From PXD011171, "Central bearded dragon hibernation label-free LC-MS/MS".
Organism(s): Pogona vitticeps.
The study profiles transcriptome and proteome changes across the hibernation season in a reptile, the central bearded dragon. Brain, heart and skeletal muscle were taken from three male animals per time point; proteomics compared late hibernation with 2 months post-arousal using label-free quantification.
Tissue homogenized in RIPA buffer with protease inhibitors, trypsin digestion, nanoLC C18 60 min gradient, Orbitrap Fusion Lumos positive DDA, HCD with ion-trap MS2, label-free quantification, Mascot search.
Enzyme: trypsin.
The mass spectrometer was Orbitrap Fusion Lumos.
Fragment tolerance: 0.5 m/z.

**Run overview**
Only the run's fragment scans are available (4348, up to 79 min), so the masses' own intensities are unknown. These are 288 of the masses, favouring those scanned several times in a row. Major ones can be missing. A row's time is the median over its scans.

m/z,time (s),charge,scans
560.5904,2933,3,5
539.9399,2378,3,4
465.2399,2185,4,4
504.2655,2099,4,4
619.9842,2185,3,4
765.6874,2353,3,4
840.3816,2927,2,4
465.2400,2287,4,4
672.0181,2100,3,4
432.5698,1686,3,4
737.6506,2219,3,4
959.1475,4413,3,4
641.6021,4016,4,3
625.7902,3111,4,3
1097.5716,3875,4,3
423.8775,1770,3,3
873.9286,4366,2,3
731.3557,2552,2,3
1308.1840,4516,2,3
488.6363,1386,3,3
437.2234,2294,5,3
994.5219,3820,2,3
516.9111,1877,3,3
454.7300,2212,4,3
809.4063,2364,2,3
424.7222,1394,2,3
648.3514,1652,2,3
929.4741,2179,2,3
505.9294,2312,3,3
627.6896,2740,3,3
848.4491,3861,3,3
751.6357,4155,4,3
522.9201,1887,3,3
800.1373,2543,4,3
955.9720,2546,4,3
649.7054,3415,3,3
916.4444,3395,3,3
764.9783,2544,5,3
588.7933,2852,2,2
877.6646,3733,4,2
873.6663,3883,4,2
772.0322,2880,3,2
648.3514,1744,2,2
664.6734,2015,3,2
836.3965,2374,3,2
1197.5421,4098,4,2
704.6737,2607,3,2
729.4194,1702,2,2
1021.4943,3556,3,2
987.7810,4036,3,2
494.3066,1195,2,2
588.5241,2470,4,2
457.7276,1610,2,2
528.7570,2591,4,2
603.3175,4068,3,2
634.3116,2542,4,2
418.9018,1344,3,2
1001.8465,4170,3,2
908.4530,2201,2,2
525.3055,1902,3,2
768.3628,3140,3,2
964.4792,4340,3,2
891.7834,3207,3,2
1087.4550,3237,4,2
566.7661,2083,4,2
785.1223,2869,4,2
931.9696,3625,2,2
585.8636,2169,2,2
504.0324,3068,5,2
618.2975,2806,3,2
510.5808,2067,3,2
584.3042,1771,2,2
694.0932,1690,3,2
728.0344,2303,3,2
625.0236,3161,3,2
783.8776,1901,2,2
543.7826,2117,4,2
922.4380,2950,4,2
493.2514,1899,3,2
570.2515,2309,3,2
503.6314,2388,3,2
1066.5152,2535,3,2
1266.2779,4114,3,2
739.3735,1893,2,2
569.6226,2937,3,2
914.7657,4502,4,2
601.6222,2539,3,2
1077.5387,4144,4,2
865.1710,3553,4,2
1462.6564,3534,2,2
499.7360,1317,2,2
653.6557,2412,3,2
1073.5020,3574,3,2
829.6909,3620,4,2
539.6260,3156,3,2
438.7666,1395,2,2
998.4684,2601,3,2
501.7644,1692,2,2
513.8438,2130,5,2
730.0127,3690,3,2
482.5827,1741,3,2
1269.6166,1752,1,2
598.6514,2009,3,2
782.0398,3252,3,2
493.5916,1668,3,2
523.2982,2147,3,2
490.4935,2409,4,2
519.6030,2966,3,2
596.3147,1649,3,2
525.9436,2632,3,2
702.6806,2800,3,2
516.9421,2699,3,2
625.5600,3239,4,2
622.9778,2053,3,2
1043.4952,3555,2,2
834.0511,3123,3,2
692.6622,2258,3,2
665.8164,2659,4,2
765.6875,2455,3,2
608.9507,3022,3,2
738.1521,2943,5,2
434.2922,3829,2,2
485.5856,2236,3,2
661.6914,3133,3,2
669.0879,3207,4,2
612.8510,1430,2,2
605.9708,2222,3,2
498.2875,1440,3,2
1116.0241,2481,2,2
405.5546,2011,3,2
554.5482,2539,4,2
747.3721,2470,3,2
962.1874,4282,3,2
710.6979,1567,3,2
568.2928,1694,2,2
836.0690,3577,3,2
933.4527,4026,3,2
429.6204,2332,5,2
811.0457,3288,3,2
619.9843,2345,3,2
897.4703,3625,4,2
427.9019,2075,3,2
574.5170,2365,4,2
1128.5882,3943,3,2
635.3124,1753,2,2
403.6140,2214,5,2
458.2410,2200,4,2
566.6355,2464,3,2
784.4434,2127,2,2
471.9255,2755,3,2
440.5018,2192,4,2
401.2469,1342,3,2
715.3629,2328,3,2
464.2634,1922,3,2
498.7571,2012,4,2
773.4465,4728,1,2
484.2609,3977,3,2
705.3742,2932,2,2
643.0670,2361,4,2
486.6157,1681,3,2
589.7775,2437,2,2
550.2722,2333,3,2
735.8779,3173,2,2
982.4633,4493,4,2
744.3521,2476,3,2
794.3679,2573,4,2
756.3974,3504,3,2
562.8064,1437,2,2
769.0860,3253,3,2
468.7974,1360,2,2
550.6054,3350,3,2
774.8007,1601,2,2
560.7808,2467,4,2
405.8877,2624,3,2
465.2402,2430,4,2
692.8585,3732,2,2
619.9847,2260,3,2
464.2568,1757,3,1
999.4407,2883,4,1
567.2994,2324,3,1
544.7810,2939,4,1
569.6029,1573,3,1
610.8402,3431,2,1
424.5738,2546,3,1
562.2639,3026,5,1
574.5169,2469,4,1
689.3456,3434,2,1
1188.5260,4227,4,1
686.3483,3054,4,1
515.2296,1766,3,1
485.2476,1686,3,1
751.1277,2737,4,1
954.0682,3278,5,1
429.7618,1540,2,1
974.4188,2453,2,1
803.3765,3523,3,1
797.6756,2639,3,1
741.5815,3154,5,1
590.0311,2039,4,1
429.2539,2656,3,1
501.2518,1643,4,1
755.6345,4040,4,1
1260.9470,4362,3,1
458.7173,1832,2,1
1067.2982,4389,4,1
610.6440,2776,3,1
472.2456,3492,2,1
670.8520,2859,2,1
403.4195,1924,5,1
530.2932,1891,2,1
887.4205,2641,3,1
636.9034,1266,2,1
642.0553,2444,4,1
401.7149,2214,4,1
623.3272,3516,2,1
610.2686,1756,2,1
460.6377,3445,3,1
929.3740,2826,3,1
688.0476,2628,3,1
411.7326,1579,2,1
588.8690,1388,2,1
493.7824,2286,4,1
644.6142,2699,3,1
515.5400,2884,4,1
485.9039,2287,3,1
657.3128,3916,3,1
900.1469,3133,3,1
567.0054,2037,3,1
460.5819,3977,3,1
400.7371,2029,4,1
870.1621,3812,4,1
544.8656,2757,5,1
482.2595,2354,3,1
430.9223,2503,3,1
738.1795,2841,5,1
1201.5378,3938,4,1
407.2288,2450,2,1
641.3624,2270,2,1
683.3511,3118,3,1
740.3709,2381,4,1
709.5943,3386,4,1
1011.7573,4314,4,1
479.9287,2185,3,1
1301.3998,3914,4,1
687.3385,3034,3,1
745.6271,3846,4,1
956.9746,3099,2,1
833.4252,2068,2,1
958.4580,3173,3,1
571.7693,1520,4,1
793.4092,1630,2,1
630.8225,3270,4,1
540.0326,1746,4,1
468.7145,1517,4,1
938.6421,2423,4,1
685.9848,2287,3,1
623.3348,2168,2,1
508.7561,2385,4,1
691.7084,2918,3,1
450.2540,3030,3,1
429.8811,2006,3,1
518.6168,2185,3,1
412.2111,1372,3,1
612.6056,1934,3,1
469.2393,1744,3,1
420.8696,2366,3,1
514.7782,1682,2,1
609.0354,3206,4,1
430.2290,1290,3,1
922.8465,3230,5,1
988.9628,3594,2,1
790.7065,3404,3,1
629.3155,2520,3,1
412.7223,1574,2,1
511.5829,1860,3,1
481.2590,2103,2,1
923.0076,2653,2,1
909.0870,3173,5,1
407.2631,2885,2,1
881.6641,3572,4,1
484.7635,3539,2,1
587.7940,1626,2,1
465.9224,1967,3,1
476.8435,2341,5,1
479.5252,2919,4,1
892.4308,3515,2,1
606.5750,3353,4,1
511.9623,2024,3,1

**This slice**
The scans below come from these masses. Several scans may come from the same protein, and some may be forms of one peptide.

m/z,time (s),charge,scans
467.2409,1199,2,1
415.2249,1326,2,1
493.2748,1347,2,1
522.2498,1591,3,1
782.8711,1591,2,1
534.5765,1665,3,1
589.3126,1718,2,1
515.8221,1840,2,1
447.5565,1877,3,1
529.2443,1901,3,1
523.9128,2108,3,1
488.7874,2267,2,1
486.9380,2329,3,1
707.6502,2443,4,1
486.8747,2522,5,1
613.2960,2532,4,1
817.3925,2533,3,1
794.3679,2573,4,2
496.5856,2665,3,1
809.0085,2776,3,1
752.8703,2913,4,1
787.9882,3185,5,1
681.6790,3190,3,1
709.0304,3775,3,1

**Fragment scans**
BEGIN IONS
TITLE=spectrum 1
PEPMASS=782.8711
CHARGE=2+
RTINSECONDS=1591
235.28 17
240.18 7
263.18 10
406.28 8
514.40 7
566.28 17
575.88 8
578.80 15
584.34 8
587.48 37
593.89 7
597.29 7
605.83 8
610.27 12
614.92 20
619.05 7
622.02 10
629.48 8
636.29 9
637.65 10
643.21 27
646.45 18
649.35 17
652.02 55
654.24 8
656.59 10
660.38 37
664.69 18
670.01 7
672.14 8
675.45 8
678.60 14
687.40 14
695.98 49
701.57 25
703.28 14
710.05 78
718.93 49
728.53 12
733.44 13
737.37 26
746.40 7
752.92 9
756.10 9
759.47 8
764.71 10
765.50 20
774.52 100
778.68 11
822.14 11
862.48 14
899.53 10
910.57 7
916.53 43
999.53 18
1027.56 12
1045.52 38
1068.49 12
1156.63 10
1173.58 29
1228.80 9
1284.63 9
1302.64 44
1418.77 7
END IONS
Candidate: YVEKEGRHC(+57.02)C(+57.02)VK, 99%
Peak labels:
y3	406.28
y4	566.28
y5	703.28
y7	916.53
y8	1045.52
y9	1173.58
y9 2+	587.48
y10	1302.64
y10 2+	652.02
y11 2+	701.57
b2	263.18
b5	649.35
b7	862.48
b8	999.53
b10 2+	660.38
b11	1418.77
b11 2+	710.05
y7-NH3	899.53
y8-H2O	1027.56
y8-H2O 2+	514.40
y9-NH3	1156.63
y10-H2O	1284.63
a2	235.28

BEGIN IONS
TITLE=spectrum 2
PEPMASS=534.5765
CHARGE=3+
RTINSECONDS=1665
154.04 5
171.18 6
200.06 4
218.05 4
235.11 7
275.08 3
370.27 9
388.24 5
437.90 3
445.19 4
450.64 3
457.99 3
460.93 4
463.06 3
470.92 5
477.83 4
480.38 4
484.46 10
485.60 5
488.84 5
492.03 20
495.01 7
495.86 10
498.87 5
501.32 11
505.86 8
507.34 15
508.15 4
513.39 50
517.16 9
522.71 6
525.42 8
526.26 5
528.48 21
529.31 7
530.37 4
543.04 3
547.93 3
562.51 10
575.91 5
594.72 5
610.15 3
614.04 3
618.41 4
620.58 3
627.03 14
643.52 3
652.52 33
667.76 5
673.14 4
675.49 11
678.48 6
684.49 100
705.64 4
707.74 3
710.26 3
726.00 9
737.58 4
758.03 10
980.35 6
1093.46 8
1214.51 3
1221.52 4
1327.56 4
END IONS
Candidate: SM(+15.99)DEM(+15.99)RSSEELKK, 99%
Peak labels:
y2	275.08
y3	388.24
y4	517.16
y8 2+	488.84
y9 2+	562.51
y10 2+	627.03
y11 2+	684.49
y12 2+	758.03
b2	235.11
b10	1214.51
b11	1327.56
y3-H2O	370.27
y11-H2O 2+	675.49
p-H2O 3+	528.48

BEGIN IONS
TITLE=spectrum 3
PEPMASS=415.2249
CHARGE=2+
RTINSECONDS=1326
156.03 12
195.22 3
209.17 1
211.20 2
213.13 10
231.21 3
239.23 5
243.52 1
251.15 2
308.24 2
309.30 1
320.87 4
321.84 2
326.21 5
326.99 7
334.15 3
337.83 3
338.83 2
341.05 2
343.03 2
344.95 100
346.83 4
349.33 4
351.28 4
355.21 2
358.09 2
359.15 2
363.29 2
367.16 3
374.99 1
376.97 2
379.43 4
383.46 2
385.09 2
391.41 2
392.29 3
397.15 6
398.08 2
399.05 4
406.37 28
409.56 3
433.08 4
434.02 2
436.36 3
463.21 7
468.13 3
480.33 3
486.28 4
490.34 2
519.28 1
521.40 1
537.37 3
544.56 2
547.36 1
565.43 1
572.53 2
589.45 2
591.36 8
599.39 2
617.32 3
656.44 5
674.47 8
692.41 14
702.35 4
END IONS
Candidate: HTKHLGH, 99%
Peak labels:
y1	156.03
y2	213.13
y3	326.21
y4	463.21
y5	591.36
y6	692.41
b2	239.23
b3	367.16
b5	617.32
b3-H2O	349.33
b4-H2O	486.28
b6-H2O	656.44
p-H2O 2+	406.37

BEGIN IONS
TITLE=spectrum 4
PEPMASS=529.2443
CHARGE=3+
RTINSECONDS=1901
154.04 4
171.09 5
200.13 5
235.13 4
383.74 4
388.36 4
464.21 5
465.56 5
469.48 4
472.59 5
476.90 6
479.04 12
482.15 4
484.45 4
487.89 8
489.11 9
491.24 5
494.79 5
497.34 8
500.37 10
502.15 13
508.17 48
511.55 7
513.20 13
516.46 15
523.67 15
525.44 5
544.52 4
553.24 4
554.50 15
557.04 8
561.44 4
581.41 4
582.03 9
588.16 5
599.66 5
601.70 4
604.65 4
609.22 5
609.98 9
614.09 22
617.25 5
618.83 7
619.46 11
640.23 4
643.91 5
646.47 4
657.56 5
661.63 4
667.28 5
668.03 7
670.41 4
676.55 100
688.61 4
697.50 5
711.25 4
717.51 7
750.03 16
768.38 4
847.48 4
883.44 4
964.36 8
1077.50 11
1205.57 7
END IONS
Relative to scan 2, this peptide measures about 16.00 Da lighter. The peaks in common include scan 2's b2, y3 and y8 2+. Moved by the same mass, divided by the ion's charge: that scan's y9 2+ to 554.50, y10 2+ to 618.83, y11 2+ to 676.55, y12 2+ to 750.03.
Candidate: SM(+15.99)DEMRSSEELKK, 99%
Peak labels:
y3	388.36
y5	646.47
y8 2+	489.11
y9 2+	554.50
y10 2+	618.83
y11 2+	676.55
y12 2+	750.03
b2	235.13
b4	479.04
b6 2+	383.74
y4-NH3 or y12 3+	500.37
y10-H2O 2+ or b5	609.98
p-H2O 3+	523.67

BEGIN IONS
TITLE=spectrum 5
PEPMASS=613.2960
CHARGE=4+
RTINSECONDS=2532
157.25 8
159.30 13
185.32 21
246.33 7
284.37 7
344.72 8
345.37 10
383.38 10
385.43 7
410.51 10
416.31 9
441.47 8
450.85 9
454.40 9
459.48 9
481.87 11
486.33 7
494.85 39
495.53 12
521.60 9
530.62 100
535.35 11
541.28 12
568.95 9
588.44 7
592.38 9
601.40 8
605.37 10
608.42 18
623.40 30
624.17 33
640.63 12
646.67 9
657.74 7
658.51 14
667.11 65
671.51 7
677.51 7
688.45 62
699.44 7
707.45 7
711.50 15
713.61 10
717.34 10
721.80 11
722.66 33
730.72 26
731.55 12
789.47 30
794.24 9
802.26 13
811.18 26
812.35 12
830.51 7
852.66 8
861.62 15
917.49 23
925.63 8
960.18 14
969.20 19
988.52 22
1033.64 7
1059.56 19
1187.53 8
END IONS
Candidate: IAVTESGATC(+57.02)QSWAAQTPHAHAR, 99%
Peak labels:
y2	246.33
y3	383.38
y4	454.40
y6	688.45
y6 2+	344.72
y7	789.47
y8	917.49
y8 2+	459.48
y9	988.52
y9 2+	494.85
y10	1059.56
y10 2+	530.62
y11 2+	623.40
y12 2+	667.11
y14 2+	811.18
y14 3+	541.28
y15 2+	861.62
y17 2+	925.63
y18 2+	969.20
y18 3+	646.67
y19 2+	1033.64
b2	185.32
b3	284.37
b4	385.43
b6	601.40
b9	830.51
y6-NH3	671.51
y18-H2O 2+	960.18
b8-H2O	711.50
a5	486.33

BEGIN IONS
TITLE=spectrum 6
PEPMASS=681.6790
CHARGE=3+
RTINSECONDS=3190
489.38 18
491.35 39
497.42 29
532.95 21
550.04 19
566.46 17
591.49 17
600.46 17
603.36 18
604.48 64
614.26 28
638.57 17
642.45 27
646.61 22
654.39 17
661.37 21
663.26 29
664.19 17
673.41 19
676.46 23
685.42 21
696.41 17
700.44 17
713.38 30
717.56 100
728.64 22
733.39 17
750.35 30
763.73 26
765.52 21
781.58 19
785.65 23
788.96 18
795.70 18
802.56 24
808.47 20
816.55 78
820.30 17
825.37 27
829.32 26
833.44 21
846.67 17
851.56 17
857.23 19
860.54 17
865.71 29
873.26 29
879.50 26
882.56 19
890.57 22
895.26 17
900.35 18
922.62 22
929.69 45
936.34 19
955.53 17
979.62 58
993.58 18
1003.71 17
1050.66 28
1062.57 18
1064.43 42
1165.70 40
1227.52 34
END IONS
Candidate: GQKC(+57.02)EFQDAYVLISEKK, 99%
Peak labels:
y4	491.35
y5	604.48
y6	717.56
y7	816.55
y8	979.62
y9	1050.66
y10	1165.70
y13 2+	785.65
y14 2+	865.71
y15 2+	929.69
b5	603.36
b6	750.35
b8 2+	497.42
b9	1064.43
b9 2+	532.95
b10	1227.52
b10 2+	614.26
y6-NH3	700.44
y16 2+ or b8	993.58

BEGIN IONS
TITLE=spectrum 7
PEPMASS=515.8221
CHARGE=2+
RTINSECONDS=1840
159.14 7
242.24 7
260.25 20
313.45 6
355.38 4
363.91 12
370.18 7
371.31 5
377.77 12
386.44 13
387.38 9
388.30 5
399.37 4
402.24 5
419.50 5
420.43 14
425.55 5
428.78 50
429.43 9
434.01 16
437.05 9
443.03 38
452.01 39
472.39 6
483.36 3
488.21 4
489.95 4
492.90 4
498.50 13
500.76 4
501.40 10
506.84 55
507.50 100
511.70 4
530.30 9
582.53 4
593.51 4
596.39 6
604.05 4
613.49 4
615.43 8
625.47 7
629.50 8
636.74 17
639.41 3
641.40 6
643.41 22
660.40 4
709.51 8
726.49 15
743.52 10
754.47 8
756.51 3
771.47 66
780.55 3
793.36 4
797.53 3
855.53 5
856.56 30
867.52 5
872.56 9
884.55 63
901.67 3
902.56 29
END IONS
Candidate: GTTLKNKLR, 65%; GTTKLNKLR, 15%
These differ by one swap of neighbours.
Peak labels (best match):
y4	530.30
y6	771.47
y6 2+	386.44
y7	872.56
y7 2+	437.05
b2	159.14
b3	260.25
b5	501.40
b6	615.43
b7	743.52
b8	856.56
b8 2+	428.78
y3-NH3	399.37
y5-NH3	641.40
y6-NH3	754.47
y7-NH3	855.53
b3-H2O	242.24
b5-H2O	483.36
b7-NH3	726.49
p-H2O 2+	506.84

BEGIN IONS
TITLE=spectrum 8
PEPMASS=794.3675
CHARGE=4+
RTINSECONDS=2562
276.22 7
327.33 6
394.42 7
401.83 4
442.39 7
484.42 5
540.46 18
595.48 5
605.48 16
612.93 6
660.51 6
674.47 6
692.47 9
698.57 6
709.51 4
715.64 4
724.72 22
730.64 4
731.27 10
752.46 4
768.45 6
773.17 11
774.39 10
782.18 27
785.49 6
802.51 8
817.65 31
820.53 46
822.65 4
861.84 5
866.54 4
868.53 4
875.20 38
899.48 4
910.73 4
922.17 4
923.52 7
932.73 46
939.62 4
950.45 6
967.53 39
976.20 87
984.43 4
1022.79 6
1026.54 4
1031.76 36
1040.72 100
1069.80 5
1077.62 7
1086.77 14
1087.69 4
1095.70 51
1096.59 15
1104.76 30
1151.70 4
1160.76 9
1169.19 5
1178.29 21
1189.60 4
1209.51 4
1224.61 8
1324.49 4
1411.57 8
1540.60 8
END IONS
Candidate: unidentified

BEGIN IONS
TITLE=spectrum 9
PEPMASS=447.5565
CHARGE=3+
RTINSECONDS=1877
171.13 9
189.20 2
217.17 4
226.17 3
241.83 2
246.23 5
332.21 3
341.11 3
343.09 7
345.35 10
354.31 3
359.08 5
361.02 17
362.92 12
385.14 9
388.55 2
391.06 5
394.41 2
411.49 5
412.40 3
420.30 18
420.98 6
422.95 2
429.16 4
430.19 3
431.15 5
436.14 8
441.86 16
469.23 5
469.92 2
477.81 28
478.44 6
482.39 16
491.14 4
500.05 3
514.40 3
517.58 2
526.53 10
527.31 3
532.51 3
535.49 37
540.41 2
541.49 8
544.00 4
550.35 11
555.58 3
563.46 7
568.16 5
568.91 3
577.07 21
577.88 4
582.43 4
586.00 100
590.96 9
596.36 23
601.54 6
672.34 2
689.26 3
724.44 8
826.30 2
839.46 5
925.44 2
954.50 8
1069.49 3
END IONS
Candidate: DTPARLADNDPR, 55%
Peak labels:
y9 2+	514.40
b2	217.17
b4	385.14
b5	541.49
b8 2+	420.98
b9	954.50
b9 2+	477.81
b10	1069.49
b10 2+	535.49
b10-H2O 2+	526.53
a2	189.20
p-H2O 3+	441.86

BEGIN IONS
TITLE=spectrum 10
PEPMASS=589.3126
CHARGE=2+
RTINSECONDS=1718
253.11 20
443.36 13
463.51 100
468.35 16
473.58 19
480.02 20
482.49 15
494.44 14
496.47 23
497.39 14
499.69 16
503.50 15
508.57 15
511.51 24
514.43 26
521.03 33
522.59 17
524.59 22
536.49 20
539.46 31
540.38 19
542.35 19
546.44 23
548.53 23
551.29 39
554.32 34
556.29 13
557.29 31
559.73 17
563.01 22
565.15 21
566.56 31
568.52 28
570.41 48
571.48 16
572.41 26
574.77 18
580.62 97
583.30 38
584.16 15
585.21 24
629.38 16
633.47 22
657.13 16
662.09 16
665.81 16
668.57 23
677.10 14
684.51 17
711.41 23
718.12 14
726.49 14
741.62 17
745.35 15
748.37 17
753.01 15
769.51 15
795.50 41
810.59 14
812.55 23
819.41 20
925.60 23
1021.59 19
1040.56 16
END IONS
Candidate: HDINAGAARPR, 99%
Peak labels:
y5	570.41
y8	812.55
y9	925.60
y9 2+	463.51
y10	1040.56
y10 2+	521.03
b2	253.11
b5	551.29
p-H2O 2+	580.62
y5 13C	571.48

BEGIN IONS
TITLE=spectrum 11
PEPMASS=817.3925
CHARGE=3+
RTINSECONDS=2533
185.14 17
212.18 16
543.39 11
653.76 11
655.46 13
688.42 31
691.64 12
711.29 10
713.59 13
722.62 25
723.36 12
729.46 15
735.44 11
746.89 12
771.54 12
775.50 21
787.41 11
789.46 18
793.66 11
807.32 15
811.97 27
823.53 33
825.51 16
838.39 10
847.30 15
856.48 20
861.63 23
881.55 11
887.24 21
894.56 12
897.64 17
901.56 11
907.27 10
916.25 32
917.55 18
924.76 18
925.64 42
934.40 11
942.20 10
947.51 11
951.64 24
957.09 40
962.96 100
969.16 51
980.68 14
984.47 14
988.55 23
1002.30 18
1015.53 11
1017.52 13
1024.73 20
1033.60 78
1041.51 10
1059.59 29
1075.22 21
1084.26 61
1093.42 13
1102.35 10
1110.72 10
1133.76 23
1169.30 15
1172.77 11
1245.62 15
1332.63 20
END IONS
Same neutral mass as scan 5, at another charge and at about the same time. Shared peaks include that scan's y7, y8, y9, y10, y15 2+, y17 2+, y18 2+ and y19 2+.
Candidate: IAVTESGATC(+57.02)QSWAAQTPHAHAR, 99%
Peak labels:
y6	688.42
y7	789.46
y8	917.55
y9	988.55
y10	1059.59
y11	1245.62
y12	1332.63
y15 2+	861.63
y17 2+	925.64
y18 2+	969.16
y19 2+	1033.60
y20 2+	1084.26
y21 2+	1133.76
y22 2+	1169.30
b2	185.14
b8	729.46
y20-H2O 2+	1075.22

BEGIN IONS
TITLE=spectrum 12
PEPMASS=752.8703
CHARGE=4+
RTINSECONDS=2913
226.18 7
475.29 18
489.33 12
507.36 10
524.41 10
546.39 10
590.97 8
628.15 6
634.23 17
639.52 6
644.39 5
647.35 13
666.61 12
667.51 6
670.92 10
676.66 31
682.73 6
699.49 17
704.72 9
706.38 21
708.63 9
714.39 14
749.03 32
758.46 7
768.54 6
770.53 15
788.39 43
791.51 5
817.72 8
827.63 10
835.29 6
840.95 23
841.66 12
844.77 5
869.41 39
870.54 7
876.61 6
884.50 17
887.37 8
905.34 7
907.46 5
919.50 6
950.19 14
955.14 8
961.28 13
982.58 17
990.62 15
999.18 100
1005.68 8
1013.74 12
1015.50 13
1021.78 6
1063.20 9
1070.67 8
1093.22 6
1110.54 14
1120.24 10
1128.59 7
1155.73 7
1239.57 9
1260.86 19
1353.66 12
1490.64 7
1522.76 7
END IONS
Candidate: KC(+57.02)SIPLANKPFVYHNEQIYC(+57.02)APC(+57.02)AK, 99%
Peak labels:
y4	475.29
y5	546.39
y6	706.38
y7	869.41
y8	982.58
y9	1110.54
y10	1239.57
y11	1353.66
y12	1490.64
y13 2+	827.63
y16 2+	999.18
y16 3+	666.61
y17 2+	1063.20
y18 2+	1120.24
y19 2+	1155.73
y21 2+	1260.86
y21 3+	840.95
b4	489.33
b6	699.49
b7	770.53
b8	884.50
b15 3+	590.97
b16 2+	950.19
b17 3+	676.66
b18 2+	1070.67
b18 3+	714.39
b15-H2O 2+	876.61
y7 13C	870.54

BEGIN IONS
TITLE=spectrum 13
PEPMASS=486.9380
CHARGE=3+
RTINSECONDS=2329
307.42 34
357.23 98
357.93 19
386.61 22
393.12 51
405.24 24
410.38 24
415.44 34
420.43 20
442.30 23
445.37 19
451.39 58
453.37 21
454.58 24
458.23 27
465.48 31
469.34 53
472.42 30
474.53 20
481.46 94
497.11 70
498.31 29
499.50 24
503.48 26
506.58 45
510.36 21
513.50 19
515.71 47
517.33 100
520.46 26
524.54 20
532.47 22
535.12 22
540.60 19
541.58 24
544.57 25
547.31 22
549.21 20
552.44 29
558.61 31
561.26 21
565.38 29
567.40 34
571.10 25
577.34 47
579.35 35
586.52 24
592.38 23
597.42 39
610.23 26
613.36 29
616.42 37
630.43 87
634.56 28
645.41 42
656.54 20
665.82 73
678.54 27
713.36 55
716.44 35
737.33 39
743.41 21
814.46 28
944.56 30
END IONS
Candidate: KASEVDLAKPLC(+57.02)K, 99%
Peak labels:
y3	420.43
y4	517.33
y5	645.41
y6	716.44
y7 2+	415.44
y8	944.56
y12 2+	665.82
b7	743.41
b8	814.46
b10 2+	520.46
b6 or y11 2+	630.43

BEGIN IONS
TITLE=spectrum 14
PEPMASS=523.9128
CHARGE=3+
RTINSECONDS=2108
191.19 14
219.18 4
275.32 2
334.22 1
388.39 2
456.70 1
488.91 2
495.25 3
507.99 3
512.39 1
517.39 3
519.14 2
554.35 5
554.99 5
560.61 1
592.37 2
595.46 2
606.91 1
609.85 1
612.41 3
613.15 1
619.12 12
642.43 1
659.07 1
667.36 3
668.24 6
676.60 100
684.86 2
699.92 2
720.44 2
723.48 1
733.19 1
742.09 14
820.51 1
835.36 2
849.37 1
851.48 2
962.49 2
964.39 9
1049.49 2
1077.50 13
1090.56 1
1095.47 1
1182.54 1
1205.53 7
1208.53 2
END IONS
Compared with scan 4, the neutral mass is about 15.99 Da lighter. The peaks in common include scan 4's y8 2+, y9 2+, y10 2+ and y11 2+. Moved by the same mass, divided by the ion's charge: that scan's b2 to 219.18, y12 2+ to 742.09.
Candidate: SMDEMRSSEELKK, 99%
Peak labels:
y2	275.32
y4	517.39
y8 2+	488.91
y9 2+	554.35
y10 2+	619.12
y11 2+	676.60
y12 2+	742.09
y12 3+	495.25
b2	219.18
b10	1182.54
y11-H2O 2+	667.36
a2	191.19

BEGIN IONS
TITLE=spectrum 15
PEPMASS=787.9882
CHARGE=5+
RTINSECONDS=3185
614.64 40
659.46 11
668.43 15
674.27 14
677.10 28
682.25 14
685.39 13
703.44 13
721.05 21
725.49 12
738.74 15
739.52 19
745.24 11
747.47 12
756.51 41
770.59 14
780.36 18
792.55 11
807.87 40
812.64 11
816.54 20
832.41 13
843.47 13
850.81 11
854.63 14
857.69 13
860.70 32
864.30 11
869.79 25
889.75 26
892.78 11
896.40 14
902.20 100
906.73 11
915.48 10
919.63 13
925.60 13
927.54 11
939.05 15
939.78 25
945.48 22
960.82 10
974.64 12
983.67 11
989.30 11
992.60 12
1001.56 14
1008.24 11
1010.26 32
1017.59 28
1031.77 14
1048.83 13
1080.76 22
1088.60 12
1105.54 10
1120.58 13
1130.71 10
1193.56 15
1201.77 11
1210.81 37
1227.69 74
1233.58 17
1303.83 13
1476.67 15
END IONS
Candidate: ISKTESGLEC(+57.02)QPWGSQEPHSHGYIPLNFPEKNLR, 99%
Peak labels:
y5	659.46
y6	756.51
y8	1017.59
y9	1130.71
y10	1227.69
y10 2+	614.64
y17 2+	1010.26
y21 2+	1210.81
y21 3+	807.87
y22 2+	1303.83
y23 3+	902.20
b7	703.44
b8	816.54
b9	945.48
b10	1105.54
b11	1233.58
b18 2+	1008.24
b7-H2O	685.39
b9-H2O	927.54

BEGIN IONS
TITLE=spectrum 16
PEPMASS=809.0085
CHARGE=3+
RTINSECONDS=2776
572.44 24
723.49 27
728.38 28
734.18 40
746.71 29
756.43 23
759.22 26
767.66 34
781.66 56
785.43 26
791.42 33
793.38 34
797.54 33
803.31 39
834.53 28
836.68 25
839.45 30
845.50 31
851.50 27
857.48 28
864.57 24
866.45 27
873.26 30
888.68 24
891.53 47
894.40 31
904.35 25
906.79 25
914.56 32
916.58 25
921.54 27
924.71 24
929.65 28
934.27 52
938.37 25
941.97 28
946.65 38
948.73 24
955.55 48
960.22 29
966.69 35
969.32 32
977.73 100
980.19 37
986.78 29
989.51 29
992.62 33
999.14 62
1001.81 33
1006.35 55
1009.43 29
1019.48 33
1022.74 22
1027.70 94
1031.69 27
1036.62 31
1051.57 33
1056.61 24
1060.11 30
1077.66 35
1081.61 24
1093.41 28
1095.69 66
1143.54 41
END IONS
Candidate: GTNVVSHEGQSWHDYC(+57.02)FNC(+57.02)K, 99%
Peak labels:
y5	728.38
y6	891.53
y7	1006.35
y8	1143.54
y16 2+	1027.70
b10	1009.43
b16 2+	929.65
b18 2+	1060.11
p-H2O 3+	803.31

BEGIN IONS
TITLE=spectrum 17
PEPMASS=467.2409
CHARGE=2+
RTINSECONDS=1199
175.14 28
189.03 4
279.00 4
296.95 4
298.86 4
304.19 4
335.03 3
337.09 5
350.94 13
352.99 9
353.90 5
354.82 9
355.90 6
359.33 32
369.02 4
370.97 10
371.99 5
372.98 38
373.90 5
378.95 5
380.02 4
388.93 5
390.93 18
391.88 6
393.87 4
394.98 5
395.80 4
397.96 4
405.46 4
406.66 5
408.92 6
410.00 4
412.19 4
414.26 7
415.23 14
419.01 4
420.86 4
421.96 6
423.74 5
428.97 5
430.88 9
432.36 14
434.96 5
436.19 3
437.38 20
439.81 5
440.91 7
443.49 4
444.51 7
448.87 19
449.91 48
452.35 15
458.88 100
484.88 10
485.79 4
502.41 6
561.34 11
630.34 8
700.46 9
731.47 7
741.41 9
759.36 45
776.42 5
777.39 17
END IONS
Candidate: unidentified

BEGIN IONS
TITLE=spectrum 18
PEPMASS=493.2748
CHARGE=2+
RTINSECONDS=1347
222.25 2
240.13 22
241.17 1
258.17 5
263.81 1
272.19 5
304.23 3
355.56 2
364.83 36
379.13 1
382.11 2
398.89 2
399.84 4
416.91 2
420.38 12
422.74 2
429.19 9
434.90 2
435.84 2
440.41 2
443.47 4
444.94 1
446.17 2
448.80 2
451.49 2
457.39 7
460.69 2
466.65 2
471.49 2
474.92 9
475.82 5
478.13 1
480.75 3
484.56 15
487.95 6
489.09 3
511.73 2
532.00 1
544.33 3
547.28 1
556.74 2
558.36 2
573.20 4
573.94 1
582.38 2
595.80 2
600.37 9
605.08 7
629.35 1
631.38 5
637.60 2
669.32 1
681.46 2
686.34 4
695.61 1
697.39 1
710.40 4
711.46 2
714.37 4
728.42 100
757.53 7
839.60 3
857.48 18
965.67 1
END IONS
Candidate: no confident match

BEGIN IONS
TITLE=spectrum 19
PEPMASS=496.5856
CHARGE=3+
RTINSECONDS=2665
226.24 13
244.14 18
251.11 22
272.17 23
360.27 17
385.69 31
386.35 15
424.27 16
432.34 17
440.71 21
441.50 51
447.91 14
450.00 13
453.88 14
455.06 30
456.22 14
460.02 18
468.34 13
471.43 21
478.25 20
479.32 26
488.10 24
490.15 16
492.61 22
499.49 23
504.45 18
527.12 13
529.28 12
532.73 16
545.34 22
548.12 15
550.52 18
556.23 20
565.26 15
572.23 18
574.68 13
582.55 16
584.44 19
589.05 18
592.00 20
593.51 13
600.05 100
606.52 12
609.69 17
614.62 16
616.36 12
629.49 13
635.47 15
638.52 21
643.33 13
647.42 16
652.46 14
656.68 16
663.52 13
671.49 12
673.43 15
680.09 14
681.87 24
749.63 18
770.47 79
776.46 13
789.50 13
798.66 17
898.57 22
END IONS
Candidate: EC(+57.02)SNVQPKLWAR, 99%
Peak labels:
y3	432.34
y4	545.34
y5	673.43
y6	770.47
y6 2+	385.69
y7	898.57
y7 2+	450.00
y8 2+	499.49
y10 2+	600.05
y11 2+	680.09
b5-H2O	572.23

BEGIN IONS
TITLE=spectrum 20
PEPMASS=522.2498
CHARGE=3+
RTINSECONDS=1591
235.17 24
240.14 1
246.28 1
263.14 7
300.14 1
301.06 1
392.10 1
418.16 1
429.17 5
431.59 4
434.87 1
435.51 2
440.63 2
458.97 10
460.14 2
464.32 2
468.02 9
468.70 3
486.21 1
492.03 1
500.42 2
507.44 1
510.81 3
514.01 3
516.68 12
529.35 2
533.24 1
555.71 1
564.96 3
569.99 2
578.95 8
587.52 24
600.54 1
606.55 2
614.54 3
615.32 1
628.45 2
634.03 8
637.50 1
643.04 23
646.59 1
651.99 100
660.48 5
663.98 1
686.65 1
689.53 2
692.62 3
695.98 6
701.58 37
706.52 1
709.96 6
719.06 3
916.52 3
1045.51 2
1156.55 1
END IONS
Same neutral mass as scan 1, in a different charge state and at about the same time. The peaks in common include that scan's b2, b10 2+, b11 2+, y7, y8, y9 2+, y10 2+ and y11 2+.
Candidate: YVEKEGRHC(+57.02)C(+57.02)VK, 99%
Peak labels:
y7	916.52
y7 2+	458.97
y8	1045.51
y9 2+	587.52
y10 2+	651.99
y11 2+	701.58
b2	263.14
b7 2+	431.59
b8 2+	500.42
b10 2+	660.48
b11 2+	709.96
y10-H2O 2+	643.04
a2	235.17
p-H2O 3+	516.68

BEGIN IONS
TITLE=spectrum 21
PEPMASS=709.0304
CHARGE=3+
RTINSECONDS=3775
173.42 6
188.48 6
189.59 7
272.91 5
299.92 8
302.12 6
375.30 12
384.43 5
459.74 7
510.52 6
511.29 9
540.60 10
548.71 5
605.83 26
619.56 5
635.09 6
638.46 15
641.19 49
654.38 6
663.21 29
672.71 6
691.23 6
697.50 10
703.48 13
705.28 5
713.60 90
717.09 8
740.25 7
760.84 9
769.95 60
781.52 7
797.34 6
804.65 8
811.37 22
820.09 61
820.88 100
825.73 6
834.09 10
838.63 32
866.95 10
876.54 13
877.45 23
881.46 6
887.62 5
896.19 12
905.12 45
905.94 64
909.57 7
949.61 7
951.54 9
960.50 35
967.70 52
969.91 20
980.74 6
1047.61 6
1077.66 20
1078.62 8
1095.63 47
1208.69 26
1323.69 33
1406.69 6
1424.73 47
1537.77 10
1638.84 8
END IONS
Candidate: not identified

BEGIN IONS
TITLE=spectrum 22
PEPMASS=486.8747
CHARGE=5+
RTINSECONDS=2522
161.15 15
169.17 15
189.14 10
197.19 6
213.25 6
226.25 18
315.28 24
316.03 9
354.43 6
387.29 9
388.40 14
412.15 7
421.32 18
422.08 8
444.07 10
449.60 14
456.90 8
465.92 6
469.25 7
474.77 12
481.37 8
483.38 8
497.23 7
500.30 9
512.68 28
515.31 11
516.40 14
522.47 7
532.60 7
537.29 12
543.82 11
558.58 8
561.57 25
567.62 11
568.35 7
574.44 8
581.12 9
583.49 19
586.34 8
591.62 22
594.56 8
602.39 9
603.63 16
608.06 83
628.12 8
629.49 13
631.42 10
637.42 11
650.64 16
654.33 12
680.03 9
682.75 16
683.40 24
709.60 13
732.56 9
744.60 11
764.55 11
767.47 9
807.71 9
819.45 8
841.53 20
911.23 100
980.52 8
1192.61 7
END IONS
Candidate: TSPVPKPSRPPTSVSAPDLKNVR, 99%
Peak labels:
y3	388.40
y4	516.40
y5	629.49
y5 2+	315.28
y6	744.60
y7	841.53
y7 2+	421.32
y8 2+	456.90
y17 2+	911.23
y17 3+	608.06
y18 3+	650.64
b2	189.14
b7 2+	354.43
a2	161.15
p-H2O 5+	483.38

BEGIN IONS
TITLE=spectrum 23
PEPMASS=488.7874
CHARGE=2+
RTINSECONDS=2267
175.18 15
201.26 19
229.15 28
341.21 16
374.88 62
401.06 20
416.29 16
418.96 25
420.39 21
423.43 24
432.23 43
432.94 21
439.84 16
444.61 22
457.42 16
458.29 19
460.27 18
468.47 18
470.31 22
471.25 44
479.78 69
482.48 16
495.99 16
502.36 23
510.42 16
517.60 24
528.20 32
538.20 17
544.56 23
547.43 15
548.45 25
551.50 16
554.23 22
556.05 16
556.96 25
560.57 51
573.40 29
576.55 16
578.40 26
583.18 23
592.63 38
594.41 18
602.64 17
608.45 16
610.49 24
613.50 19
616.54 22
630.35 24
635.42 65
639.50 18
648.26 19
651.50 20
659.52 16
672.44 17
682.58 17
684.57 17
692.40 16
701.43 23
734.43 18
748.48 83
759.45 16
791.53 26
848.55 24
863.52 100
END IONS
Candidate: IDLSKVSSK, 99%
Peak labels:
y4	420.39
y5	548.45
y6	635.42
y7	748.48
y7 2+	374.88
y8	863.52
y8 2+	432.23
b2	229.15
p-H2O 2+	479.78

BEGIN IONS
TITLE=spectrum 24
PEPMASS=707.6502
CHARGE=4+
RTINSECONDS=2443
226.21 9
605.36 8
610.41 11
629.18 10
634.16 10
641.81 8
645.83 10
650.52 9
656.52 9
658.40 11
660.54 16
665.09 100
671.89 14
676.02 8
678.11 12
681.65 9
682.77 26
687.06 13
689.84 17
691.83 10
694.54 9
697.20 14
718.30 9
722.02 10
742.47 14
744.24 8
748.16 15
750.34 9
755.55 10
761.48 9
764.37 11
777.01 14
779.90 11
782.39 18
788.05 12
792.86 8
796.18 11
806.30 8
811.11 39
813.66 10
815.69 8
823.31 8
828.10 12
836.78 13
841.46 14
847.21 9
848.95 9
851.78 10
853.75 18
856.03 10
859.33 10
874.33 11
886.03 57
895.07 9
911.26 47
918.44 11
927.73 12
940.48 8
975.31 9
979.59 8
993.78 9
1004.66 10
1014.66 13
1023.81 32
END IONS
Against scan 22, this peptide measures about 397.23 Da heavier. Shared peaks include scan 22's y6, y7 and y17 2+.
Candidate: TAPKTSPVPKPSRPPTSVSAPDLKNVR, 99%
Peak labels:
y6	744.24
y7	841.46
y17 2+	911.26
y18 2+	975.31
y19 2+	1023.81
y23 3+	811.11
y25 3+	886.03
b8	782.39
b8-H2O	764.37
a10	979.59

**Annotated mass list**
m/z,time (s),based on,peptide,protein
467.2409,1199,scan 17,unassigned,-
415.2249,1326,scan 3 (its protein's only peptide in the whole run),HTKHLGH,ACOT13 (rests on one peptide)
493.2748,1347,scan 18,unassigned,-
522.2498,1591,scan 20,YVEKEGRHC(+57.02)C(+57.02)VK,FHL1
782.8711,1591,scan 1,YVEKEGRHC(+57.02)C(+57.02)VK,FHL1
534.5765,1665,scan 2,SM(+15.99)DEM(+15.99)RSSEELKK,Myoglobin (A0A6J0T7B6)
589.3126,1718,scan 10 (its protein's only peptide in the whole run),HDINAGAARPR,EFHD1 (rests on one peptide)
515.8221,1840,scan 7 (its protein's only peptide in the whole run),GTTLKNKLR (uncertain),"LMOD1, if the peptide is right (rests on one peptide)"
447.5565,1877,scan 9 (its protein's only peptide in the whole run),DTPARLADNDPR (uncertain),"RIBC2, if the peptide is right (rests on one peptide)"
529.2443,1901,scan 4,SM(+15.99)DEMRSSEELKK,Myoglobin (A0A6J0T7B6)
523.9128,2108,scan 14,SMDEMRSSEELKK,Myoglobin (A0A6J0T7B6)
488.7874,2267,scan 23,IDLSKVSSK,Microtubule-associated protein (A0ABM5GME4)
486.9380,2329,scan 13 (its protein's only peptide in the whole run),KASEVDLAKPLC(+57.02)K,PDCD6IP (rests on one peptide)
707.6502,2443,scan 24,TAPKTSPVPKPSRPPTSVSAPDLKNVR,Microtubule-associated protein (A0ABM5GME4)
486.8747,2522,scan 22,TSPVPKPSRPPTSVSAPDLKNVR,Microtubule-associated protein (A0ABM5GME4)
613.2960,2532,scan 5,IAVTESGATC(+57.02)QSWAAQTPHAHAR,Plasminogen (A0ABM5FZ67)
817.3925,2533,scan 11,IAVTESGATC(+57.02)QSWAAQTPHAHAR,Plasminogen (A0ABM5FZ67)
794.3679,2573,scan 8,unassigned,-
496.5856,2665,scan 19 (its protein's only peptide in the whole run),EC(+57.02)SNVQPKLWAR,NDUFA2 (rests on one peptide)
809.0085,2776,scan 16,GTNVVSHEGQSWHDYC(+57.02)FNC(+57.02)K,FHL1
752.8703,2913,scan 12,KC(+57.02)SIPLANKPFVYHNEQIYC(+57.02)APC(+57.02)AK,FHL1
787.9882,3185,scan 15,ISKTESGLEC(+57.02)QPWGSQEPHSHGYIPLNFPEKNLR,Plasminogen (A0ABM5FZ67)
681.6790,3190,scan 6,GQKC(+57.02)EFQDAYVLISEKK,HSPD1
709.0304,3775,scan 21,unassigned,-

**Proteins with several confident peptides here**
- Scans 1, 12, 16 and 20: 3 peptides of Four and a half LIM domains protein 1 (FHL1, A0A6J0V5X6). These scans cover residues 35-46 and 251-295 of its 297 residues.
- Scans 5, 11 and 15: 2 peptides of Plasminogen (LOC110087374, A0ABM5FZ67). These scans cover residues 197-230 and 287-309 of its 812 residues.
- Scans 22, 23 and 24: 3 peptides of Microtubule-associated protein (LOC110082539, A0ABM5GME4). These scans cover residues 2273-2299 and 2422-2430 of its 2535 residues.